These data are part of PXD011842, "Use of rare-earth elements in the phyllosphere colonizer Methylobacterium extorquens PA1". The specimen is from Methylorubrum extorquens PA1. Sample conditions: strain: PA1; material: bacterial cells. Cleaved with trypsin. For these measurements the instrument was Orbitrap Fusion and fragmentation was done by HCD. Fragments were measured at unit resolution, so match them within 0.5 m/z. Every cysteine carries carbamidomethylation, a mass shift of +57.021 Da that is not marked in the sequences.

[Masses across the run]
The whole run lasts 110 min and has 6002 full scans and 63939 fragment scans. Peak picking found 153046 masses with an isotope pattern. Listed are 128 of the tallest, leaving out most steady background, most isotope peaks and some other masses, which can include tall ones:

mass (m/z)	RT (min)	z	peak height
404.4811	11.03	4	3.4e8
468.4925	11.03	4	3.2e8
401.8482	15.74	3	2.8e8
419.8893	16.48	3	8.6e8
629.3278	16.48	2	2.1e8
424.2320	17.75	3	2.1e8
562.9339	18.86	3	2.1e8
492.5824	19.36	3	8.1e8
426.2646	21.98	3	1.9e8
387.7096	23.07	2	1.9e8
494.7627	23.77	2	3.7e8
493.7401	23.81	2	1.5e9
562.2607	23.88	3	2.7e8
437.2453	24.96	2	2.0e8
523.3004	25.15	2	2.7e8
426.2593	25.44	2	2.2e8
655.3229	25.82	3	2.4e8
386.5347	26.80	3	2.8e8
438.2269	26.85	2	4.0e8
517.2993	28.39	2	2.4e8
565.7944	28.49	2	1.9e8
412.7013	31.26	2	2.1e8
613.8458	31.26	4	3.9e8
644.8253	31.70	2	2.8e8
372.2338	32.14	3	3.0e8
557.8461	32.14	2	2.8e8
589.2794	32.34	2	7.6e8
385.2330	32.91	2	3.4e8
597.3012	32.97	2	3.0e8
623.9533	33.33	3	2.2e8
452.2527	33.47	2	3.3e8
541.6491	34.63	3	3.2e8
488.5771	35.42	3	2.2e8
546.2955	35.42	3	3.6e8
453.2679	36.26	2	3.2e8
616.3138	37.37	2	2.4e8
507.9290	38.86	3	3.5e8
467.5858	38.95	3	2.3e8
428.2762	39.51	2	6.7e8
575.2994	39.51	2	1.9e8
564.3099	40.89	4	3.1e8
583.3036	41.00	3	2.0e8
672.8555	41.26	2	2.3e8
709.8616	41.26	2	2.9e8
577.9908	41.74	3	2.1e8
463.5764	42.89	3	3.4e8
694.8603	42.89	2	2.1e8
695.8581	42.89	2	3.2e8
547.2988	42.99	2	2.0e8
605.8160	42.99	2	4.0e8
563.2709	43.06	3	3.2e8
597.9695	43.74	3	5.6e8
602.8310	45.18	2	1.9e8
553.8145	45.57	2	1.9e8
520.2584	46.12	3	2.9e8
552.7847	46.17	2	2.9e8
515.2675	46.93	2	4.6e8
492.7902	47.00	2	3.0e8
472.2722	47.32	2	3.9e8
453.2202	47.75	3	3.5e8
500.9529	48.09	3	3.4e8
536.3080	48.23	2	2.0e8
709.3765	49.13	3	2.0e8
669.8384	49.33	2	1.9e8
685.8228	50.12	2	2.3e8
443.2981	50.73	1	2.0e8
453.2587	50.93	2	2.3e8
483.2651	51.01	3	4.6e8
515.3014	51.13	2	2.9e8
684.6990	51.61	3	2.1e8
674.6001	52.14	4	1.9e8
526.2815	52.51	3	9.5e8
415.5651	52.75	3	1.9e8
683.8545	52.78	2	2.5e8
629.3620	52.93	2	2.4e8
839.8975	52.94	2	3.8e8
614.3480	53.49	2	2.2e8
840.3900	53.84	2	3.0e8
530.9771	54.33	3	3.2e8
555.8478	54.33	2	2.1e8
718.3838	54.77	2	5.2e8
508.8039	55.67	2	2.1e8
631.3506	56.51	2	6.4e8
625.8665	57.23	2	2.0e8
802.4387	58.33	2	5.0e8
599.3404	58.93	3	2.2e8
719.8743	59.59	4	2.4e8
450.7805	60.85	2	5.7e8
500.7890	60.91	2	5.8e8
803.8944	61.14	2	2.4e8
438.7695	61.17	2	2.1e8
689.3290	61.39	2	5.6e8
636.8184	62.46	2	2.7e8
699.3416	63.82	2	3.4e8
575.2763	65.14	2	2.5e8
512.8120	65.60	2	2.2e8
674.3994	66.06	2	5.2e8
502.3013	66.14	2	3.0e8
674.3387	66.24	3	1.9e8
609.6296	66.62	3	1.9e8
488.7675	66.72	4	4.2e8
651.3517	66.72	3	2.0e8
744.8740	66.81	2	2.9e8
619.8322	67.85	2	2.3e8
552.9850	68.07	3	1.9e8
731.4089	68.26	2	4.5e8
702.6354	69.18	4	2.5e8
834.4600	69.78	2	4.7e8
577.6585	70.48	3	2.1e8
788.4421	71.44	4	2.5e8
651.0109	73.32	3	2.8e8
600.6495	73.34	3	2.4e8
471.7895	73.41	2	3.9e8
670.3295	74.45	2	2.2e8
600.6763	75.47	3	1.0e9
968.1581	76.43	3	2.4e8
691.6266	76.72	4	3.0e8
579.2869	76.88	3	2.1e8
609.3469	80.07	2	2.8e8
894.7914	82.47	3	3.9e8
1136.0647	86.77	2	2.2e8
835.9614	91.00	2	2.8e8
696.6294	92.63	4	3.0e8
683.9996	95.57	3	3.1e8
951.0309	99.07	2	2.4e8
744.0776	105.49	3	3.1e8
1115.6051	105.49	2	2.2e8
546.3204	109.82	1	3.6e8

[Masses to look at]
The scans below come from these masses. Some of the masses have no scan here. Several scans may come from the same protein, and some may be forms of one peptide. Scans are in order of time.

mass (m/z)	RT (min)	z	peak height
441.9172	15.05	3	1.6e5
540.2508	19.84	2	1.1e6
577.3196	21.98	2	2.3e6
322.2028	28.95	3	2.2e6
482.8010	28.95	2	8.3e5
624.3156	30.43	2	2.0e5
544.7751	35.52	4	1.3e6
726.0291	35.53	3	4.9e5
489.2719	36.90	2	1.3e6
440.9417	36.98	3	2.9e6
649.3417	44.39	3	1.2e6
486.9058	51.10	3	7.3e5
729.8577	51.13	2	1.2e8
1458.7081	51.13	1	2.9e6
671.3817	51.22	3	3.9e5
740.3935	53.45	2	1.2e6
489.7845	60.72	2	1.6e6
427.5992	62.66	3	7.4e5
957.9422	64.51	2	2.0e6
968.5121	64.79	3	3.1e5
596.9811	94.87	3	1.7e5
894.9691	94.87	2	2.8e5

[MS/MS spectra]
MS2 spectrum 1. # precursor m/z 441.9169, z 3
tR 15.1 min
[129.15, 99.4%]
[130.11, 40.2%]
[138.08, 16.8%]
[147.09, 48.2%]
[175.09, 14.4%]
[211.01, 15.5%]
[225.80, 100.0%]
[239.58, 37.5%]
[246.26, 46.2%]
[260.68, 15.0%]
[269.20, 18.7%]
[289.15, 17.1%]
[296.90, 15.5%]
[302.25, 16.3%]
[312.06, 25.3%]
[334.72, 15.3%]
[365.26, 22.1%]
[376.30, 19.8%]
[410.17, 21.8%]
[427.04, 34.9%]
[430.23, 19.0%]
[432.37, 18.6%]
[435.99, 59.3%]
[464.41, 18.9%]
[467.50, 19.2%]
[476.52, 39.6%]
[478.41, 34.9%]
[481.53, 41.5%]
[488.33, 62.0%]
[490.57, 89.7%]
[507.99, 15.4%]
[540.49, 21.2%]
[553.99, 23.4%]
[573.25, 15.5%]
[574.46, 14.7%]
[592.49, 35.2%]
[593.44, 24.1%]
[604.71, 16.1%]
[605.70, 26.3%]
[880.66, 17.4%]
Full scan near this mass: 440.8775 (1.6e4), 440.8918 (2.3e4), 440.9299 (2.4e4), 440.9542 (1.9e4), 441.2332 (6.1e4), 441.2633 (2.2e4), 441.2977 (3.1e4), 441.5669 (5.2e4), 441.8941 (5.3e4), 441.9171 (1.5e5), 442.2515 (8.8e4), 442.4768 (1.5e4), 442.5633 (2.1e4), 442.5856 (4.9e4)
Assignment: ARLHSGEEVVVK, probability 99%
Source protein: Putative ubiquinone biosynthesis protein (TK0001_4667, A0A2N9AVB1, Methylorubrum extorquens)
Labelled peaks:
147.09,y1
246.26,y2
573.25,y5
478.41,b4
239.58,b4(2+)
312.06,b6(2+)
376.30,b7(2+)
880.66,b8
490.57,b9(2+)
129.15,y1-18
481.53,b9-18(2+)
435.99,precursor-18(3+)

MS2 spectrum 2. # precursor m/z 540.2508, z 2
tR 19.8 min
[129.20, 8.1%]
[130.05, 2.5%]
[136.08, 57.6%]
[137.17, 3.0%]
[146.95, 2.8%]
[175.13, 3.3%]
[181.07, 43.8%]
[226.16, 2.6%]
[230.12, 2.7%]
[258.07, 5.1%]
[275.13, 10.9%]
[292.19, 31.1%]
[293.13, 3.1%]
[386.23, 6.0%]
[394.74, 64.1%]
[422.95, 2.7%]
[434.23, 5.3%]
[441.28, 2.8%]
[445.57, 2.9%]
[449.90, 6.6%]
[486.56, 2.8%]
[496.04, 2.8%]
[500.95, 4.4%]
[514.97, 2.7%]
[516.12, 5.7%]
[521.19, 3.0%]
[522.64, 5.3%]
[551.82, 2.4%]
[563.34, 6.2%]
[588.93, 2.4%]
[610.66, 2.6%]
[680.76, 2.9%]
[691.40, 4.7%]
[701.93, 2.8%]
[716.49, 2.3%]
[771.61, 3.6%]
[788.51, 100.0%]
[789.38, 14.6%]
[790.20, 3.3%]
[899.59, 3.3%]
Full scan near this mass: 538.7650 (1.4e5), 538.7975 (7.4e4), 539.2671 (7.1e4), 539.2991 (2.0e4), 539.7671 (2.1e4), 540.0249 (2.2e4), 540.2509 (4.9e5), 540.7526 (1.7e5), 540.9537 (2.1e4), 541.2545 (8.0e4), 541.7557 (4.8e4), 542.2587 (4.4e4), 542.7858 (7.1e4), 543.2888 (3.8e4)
Assignment: YQPQEQMR, probability 99%
Source protein: Putative ubiquinone biosynthesis protein (TK0001_4667, A0A2N9AVB1, Methylorubrum extorquens)
Labelled peaks:
175.13,y1
434.23,y3
563.34,y4
691.40,y5
788.51,y6
394.74,y6(2+)
292.19,b2
275.13,b2-17
789.38,y6+i

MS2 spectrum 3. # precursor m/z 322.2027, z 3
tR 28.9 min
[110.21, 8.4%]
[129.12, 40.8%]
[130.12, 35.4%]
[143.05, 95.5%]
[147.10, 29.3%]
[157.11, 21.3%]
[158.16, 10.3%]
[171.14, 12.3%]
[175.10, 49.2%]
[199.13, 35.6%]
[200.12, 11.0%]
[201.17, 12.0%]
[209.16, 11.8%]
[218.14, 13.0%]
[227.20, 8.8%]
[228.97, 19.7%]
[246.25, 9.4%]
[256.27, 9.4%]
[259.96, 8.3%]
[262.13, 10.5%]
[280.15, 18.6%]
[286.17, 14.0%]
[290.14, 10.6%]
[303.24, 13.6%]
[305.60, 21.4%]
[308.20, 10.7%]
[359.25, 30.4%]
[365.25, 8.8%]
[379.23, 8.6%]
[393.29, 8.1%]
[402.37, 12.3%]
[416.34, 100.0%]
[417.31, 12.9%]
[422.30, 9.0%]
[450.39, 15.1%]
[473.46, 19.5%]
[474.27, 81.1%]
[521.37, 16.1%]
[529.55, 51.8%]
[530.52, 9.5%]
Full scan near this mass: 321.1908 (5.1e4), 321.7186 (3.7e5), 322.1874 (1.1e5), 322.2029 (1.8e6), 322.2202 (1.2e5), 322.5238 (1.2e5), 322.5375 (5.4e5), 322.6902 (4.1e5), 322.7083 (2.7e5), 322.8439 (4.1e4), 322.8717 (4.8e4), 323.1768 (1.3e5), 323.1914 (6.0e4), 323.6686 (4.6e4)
Assignment: IAGIHAALAK, probability 98%
Source protein: Probable GTP-binding protein EngB (engB, A0A1S1P049, Methylorubrum extorquens)
Labelled peaks:
147.10,y1
218.14,y2
402.37,y4
473.46,y5
129.12,y1-18
110.21,Imm-H

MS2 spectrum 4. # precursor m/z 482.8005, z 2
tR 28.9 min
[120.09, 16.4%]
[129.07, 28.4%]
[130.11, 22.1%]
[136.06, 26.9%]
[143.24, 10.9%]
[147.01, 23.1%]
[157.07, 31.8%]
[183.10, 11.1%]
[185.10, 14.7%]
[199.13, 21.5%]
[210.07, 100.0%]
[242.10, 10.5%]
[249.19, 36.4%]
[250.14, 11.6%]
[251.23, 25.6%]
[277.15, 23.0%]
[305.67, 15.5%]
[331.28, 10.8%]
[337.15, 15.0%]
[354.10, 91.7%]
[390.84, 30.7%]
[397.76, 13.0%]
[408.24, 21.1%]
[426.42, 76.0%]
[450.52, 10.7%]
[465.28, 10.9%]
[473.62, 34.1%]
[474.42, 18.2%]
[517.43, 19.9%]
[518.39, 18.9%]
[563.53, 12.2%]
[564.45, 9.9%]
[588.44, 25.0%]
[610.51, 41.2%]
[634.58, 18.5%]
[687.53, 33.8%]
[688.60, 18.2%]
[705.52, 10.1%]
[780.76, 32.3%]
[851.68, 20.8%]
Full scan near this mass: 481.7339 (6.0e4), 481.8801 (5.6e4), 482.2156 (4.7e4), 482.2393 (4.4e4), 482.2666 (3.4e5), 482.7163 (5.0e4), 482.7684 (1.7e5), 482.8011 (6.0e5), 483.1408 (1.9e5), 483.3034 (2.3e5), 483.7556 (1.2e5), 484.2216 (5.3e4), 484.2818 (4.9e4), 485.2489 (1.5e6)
Assignment: IAGIHAALAK, probability 99%
Source protein: Probable GTP-binding protein EngB (engB, A0A1S1P049, Methylorubrum extorquens)
Labelled peaks:
331.28,y3
473.62,y5
610.51,y6
780.76,y8
390.84,y8(2+)
851.68,y9
426.42,y9(2+)
185.10,b2
242.10,b3
563.53,b6
634.58,b7
157.07,a2

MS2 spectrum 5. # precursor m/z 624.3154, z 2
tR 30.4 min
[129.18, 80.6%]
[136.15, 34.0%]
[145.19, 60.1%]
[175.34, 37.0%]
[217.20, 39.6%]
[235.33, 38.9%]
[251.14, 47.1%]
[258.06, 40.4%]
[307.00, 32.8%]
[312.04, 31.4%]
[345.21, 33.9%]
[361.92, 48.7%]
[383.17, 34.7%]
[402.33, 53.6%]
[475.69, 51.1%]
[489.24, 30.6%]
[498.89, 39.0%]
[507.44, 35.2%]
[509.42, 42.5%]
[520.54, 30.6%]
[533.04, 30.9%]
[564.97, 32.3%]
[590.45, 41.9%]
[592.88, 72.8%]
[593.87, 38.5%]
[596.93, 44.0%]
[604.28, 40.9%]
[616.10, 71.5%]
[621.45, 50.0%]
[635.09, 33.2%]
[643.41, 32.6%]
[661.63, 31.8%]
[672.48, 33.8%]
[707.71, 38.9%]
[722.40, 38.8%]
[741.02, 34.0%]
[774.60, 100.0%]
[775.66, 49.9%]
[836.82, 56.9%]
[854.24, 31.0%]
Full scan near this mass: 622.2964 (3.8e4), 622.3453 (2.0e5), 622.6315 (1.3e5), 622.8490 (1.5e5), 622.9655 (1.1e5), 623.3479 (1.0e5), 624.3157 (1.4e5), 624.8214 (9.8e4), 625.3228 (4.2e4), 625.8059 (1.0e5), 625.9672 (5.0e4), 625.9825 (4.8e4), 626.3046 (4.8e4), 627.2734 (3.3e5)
Assignment: unassigned

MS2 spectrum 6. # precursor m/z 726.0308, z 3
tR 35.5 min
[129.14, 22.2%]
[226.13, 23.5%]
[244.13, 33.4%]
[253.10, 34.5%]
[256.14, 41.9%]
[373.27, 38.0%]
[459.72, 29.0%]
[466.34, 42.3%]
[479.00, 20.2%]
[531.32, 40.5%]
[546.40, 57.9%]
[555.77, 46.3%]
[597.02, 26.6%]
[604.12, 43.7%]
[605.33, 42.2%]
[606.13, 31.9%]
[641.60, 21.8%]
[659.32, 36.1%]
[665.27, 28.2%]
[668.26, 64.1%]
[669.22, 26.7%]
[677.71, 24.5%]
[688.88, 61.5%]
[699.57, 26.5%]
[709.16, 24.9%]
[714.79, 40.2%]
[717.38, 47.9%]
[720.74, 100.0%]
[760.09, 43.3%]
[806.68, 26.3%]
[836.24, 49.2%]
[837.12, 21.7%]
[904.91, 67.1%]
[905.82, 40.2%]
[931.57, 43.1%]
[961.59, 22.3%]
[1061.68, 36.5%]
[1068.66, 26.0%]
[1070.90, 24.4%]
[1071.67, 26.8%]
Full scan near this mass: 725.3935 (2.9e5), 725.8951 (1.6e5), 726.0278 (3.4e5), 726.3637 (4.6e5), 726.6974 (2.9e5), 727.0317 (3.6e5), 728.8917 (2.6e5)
Assignment: LAALHHEAHETCFIANSVR, probability 90%
Source protein: OsmC family protein (KEC54_23915, A0AAX3WEZ6, Methylorubrum extorquens)
Labelled peaks:
546.40,y5
659.32,y6
836.24,y14(2+)
904.91,y15(2+)
256.14,b3
555.77,b10(2+)
668.26,b18(3+)
597.02,b11-18(2+)
806.68,y7 or b14-18(2+)

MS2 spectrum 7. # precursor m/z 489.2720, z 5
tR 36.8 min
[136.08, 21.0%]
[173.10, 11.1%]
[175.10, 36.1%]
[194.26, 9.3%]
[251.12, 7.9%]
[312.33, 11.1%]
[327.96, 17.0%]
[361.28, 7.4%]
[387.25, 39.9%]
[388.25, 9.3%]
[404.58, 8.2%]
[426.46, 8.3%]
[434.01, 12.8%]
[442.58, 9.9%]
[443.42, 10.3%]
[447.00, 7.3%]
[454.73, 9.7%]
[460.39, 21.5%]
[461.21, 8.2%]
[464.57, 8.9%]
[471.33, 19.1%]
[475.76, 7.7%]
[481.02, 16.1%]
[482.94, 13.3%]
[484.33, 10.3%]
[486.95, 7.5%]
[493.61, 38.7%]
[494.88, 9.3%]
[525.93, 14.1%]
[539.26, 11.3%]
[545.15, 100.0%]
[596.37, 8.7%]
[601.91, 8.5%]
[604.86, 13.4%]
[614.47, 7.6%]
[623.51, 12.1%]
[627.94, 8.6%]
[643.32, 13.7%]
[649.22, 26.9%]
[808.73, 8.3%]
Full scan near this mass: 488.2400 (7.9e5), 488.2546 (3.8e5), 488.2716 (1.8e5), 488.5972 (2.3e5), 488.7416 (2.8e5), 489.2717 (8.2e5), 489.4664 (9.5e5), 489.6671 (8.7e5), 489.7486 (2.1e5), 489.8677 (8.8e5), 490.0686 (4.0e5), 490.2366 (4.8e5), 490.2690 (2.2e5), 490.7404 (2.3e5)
Assignment: none found

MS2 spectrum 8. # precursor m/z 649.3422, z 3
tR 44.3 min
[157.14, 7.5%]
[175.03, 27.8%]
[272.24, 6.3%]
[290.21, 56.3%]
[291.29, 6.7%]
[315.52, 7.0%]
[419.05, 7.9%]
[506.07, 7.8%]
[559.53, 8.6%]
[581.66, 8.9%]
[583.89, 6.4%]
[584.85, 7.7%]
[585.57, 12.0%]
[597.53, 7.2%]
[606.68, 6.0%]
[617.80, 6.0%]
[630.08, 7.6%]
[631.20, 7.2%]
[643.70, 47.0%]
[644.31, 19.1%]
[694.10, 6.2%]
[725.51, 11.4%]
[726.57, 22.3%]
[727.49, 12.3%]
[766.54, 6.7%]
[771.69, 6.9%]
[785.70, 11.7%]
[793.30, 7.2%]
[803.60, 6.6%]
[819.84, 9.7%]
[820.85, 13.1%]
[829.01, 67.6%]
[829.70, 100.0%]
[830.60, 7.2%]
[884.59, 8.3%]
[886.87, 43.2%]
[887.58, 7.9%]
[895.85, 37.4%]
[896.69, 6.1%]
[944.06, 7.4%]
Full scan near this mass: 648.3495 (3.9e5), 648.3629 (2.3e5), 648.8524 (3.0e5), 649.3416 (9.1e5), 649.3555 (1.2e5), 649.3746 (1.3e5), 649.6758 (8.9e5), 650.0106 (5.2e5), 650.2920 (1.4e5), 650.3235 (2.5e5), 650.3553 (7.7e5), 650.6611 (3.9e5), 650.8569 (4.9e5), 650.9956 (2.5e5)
Assignment: RPAAYPEVLLTSSRDDR, probability 99%
Source protein: Probable GTP-binding protein EngB (engB, A0A1S1P049, Methylorubrum extorquens)
Labelled peaks:
175.03,y1
290.21,y2
419.05,y7(2+)
581.66,y10(2+)
895.85,y16(2+)
559.53,b5
785.70,b7
884.59,b8
606.68,b11(2+)
771.69,b14(2+)
829.01,b15(2+)
886.87,b16(2+)
157.14,y1-18
272.24,y2-18
820.85,b15-17(2+)
585.57,b16-18(3+)
643.70,precursor-18(3+)

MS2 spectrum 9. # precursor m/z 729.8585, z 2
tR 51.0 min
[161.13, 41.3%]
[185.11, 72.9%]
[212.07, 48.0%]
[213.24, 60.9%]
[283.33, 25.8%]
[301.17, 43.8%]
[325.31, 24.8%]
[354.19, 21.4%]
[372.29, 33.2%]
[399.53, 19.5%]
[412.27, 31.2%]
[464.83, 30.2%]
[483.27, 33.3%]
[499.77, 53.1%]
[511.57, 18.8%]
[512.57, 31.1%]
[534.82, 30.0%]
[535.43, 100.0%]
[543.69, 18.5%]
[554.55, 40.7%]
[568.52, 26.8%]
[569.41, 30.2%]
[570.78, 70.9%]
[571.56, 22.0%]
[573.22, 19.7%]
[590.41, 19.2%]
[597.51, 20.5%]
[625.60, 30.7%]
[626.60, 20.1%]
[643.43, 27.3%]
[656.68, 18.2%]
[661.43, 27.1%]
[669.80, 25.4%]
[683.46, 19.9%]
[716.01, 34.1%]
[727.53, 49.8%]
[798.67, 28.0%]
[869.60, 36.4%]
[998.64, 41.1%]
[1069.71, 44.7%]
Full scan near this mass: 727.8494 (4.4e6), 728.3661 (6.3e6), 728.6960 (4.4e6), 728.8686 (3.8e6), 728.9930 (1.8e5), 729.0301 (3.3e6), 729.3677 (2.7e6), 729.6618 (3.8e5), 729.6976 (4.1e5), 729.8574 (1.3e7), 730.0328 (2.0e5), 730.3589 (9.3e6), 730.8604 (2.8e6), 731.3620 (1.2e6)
Assignment: LVEDQAAAAEAAGTAA, probability 99%
Source protein: Small ribosomal subunit protein uS17 (rpsQ, A9W4R0, Methylorubrum extorquens)
Labelled peaks:
161.13,y2
590.41,y7
661.43,y8
213.24,b2
727.53,b7
798.67,b8
869.60,b9
998.64,b10
1069.71,b11
643.43,y8-18
325.31,b3-17
568.52,b5-17

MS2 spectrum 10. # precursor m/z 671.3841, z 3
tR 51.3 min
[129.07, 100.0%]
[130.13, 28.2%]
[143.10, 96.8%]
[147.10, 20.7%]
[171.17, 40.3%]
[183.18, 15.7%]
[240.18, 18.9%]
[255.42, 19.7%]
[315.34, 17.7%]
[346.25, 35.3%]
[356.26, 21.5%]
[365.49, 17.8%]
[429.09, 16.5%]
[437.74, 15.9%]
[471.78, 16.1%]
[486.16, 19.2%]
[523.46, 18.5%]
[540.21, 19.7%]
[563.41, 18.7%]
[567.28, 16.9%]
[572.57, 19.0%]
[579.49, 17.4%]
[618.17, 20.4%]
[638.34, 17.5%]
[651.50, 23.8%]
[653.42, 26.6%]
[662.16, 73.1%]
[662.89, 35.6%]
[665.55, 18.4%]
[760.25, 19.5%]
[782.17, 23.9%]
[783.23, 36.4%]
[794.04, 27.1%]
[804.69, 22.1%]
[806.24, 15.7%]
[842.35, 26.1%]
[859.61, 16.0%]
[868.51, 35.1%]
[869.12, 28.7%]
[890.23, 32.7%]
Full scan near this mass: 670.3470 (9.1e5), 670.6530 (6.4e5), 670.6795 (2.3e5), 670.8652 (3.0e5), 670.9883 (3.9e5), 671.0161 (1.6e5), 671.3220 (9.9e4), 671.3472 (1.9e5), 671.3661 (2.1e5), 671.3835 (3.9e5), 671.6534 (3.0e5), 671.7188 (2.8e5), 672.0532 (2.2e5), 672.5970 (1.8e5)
Assignment: no reliable match

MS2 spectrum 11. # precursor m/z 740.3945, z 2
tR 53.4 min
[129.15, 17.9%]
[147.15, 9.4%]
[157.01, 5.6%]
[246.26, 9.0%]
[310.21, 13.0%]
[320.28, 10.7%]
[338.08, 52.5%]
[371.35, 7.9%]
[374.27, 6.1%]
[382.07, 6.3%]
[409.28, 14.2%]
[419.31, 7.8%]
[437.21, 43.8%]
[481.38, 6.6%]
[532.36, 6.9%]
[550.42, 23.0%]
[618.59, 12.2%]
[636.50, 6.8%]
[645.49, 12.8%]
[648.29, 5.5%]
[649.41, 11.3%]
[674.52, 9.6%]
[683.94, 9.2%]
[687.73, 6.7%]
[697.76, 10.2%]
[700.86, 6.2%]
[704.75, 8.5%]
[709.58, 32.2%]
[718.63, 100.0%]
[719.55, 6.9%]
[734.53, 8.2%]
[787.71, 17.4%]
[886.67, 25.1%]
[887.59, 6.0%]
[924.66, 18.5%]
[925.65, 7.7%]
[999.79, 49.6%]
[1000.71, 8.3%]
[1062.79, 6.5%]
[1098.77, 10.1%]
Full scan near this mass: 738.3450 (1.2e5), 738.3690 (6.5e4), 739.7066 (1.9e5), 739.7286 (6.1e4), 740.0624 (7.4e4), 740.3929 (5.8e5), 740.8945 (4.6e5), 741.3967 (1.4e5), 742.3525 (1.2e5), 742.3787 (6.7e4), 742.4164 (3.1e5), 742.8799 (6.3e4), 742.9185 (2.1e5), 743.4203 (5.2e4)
Assignment: no reliable match

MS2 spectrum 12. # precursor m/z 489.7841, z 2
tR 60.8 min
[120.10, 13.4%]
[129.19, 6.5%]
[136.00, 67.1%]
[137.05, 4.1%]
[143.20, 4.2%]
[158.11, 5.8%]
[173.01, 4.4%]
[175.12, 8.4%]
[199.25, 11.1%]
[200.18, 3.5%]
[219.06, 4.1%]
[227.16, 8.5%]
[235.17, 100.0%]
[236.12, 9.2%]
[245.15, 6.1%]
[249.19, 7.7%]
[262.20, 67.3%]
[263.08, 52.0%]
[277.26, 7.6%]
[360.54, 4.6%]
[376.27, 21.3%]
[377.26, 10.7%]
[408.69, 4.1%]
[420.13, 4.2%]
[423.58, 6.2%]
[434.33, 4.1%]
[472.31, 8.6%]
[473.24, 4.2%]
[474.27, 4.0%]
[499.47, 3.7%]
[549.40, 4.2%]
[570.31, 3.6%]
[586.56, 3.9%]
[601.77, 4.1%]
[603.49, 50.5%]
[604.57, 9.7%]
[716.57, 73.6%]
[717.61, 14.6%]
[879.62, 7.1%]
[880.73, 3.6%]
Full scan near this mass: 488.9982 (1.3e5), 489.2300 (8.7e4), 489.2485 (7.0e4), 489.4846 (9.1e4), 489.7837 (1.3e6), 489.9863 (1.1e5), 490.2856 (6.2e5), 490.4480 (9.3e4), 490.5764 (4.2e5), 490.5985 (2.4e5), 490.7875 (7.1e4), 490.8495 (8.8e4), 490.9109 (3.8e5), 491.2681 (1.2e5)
Assignment: VYLLIDSR, probability 99%
Source protein: Probable GTP-binding protein EngB (engB, A0A1S1P049, Methylorubrum extorquens)
Labelled peaks:
175.12,y1
262.20,y2
603.49,y5
716.57,y6
879.62,y7
376.27,b3
158.11,y1-17
472.31,y4-18
235.17,a2
136.00,Imm-Y
604.57,y5+i
880.73,y7+i

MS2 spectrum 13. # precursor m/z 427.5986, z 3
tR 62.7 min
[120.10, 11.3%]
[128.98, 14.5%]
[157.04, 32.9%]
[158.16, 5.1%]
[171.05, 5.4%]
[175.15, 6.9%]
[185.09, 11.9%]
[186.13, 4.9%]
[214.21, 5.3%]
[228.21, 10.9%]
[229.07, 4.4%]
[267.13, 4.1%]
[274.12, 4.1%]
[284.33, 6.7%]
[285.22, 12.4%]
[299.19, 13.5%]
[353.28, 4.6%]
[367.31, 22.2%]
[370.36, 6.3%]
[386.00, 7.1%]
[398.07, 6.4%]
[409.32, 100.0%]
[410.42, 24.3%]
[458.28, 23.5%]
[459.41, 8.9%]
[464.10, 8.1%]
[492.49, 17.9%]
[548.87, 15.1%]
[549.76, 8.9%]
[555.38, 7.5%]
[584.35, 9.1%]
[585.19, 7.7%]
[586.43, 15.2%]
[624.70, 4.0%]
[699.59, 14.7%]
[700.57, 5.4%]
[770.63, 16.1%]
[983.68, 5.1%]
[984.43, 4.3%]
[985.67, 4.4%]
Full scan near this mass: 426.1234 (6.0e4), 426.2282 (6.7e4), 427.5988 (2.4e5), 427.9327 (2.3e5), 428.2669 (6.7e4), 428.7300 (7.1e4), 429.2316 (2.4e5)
Assignment: IALGGVALKPWR, probability 99%
Source protein: Oxidoreductase, FAD-binding subunit putative molybdopterin oxidoreductase, xanthine dehydrogenase family (TK0001_2970, A0A2N9AQK4, Methylorubrum extorquens)
Labelled peaks:
175.15,y1
458.28,y3
586.43,y4
699.59,y5
770.63,y6
386.00,y6(2+)
464.10,y8(2+)
983.68,y9
492.49,y9(2+)
548.87,y10(2+)
584.35,y11(2+)
185.09,b2
157.04,a2 or y1-18
459.41,y3+i
700.57,y5+i

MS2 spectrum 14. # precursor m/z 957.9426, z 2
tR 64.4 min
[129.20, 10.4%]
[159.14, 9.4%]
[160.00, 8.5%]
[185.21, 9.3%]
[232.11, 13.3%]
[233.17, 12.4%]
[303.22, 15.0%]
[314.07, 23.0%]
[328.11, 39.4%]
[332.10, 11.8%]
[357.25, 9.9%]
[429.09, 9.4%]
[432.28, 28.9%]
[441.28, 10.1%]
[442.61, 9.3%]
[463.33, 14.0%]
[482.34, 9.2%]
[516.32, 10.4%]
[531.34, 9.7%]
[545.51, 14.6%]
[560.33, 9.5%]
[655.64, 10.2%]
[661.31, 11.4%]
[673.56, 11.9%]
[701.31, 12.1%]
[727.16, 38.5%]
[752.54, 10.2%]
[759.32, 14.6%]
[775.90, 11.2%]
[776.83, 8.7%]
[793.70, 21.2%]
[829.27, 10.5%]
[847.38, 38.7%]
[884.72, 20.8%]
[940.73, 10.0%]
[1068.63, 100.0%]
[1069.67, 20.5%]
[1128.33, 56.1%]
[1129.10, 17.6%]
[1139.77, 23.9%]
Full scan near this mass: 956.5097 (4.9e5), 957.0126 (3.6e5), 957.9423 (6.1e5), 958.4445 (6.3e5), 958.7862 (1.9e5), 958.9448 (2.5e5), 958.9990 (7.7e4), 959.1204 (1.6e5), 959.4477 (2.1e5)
Assignment: MTDDPTDAPSPELLEAGR, probability 99%
Source protein: Probable GTP-binding protein EngB (engB, A0A1S1P049, Methylorubrum extorquens)
Labelled peaks:
232.11,y2
303.22,y3
432.28,y4
545.51,y5
884.72,y8
1068.63,y10
1139.77,y11
727.16,y14(2+)
463.33,b4
560.33,b5
661.31,b6
847.38,b8
1128.33,b11
829.27,b8-18
1069.67,y10+i

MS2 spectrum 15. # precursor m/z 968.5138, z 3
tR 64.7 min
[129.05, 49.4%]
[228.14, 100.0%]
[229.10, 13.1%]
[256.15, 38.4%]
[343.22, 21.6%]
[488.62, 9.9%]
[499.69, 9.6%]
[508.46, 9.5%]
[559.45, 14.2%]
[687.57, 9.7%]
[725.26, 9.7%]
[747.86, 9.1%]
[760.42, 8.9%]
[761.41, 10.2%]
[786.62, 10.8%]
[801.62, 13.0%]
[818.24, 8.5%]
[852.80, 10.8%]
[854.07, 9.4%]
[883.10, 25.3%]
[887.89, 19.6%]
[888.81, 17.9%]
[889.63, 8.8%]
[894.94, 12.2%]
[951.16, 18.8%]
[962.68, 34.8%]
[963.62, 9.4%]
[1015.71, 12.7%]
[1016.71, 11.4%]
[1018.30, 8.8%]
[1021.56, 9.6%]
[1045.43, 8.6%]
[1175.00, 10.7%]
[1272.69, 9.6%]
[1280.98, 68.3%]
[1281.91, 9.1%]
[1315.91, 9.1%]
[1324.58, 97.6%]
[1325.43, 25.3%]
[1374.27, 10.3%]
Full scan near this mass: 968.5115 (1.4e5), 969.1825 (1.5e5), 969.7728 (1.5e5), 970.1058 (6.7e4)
Assignment: unidentified

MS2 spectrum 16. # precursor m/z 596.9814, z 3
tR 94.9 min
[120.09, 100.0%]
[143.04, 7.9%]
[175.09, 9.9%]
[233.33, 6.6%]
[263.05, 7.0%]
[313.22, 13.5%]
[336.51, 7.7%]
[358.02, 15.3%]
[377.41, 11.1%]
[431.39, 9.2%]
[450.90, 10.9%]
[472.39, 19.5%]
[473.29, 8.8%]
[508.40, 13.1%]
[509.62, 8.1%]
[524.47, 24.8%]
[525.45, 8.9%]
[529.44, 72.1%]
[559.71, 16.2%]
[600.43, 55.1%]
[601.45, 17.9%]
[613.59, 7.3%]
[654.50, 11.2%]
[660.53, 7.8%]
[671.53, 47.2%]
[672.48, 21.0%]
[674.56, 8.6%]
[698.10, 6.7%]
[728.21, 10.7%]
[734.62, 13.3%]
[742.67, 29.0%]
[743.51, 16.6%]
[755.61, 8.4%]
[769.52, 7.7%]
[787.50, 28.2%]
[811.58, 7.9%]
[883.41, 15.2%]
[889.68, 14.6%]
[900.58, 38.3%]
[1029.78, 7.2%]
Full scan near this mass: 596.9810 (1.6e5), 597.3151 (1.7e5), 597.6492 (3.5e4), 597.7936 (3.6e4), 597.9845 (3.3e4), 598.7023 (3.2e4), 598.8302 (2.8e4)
Assignment: QLDPAFDLFAAAGPTVR, probability 99%
Source protein: Putative ubiquinone biosynthesis protein (TK0001_4667, A0A2N9AVB1, Methylorubrum extorquens)
Labelled peaks:
175.09,y1
472.39,y4
529.44,y5
600.43,y6
671.53,y7
336.51,y7(2+)
742.67,y8
889.68,y9
787.50,b7
900.58,b8
450.90,b8(2+)
524.47,b9(2+)
508.40,b5-17
769.52,b7-18
559.71,y11(2+) or b10(2+)
654.50,y7-17 or b6-18
120.09,Imm-F
601.45,y6+i
743.51,y8+i

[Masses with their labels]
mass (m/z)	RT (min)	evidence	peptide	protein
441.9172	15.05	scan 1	ARLHSGEEVVVK	Putative ubiquinone biosynthesis protein (A0A2N9AVB1)
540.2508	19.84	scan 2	YQPQEQMR	Putative ubiquinone biosynthesis protein (A0A2N9AVB1)
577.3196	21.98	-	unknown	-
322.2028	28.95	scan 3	IAGIHAALAK	engB
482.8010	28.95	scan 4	IAGIHAALAK	engB
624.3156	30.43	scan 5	unknown	-
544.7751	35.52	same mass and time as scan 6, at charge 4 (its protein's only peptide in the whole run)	LAALHHEAHETCFIANSVR	OsmC family protein (A0AAX3WEZ6) (rests on one peptide)
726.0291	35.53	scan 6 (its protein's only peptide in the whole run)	LAALHHEAHETCFIANSVR	OsmC family protein (A0AAX3WEZ6) (rests on one peptide)
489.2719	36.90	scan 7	unknown	-
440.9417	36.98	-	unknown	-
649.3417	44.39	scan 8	RPAAYPEVLLTSSRDDR	engB
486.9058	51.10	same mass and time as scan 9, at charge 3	LVEDQAAAAEAAGTAA	rpsQ
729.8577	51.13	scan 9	LVEDQAAAAEAAGTAA	rpsQ
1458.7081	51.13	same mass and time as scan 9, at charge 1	LVEDQAAAAEAAGTAA	rpsQ
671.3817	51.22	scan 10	unknown	-
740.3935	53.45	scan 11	unknown	-
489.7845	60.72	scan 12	VYLLIDSR	engB
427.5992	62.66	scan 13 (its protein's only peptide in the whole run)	IALGGVALKPWR	Oxidoreductase, FAD-binding subunit putative molybdopterin oxidoreductase, xanthine dehydrogenase family (A0A2N9AQK4) (rests on one peptide)
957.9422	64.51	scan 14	MTDDPTDAPSPELLEAGR	engB
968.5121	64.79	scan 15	unknown	-
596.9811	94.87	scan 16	QLDPAFDLFAAAGPTVR	Putative ubiquinone biosynthesis protein (A0A2N9AVB1)
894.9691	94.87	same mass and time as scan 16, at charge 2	QLDPAFDLFAAAGPTVR	Putative ubiquinone biosynthesis protein (A0A2N9AVB1)

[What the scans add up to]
- Scans 1, 2 and 16: 3 peptides of Putative ubiquinone biosynthesis protein (TK0001_4667, A0A2N9AVB1, Methylorubrum extorquens). These scans cover residues 156-167, 201-208 and 424-440 of its 556 residues.
- Scans 3, 4, 8, 12 and 14: 4 peptides of Probable GTP-binding protein EngB (engB, A0A1S1P049, Methylorubrum extorquens). These scans cover residues 1-18, 128-135 and 175-201 of its 219 residues.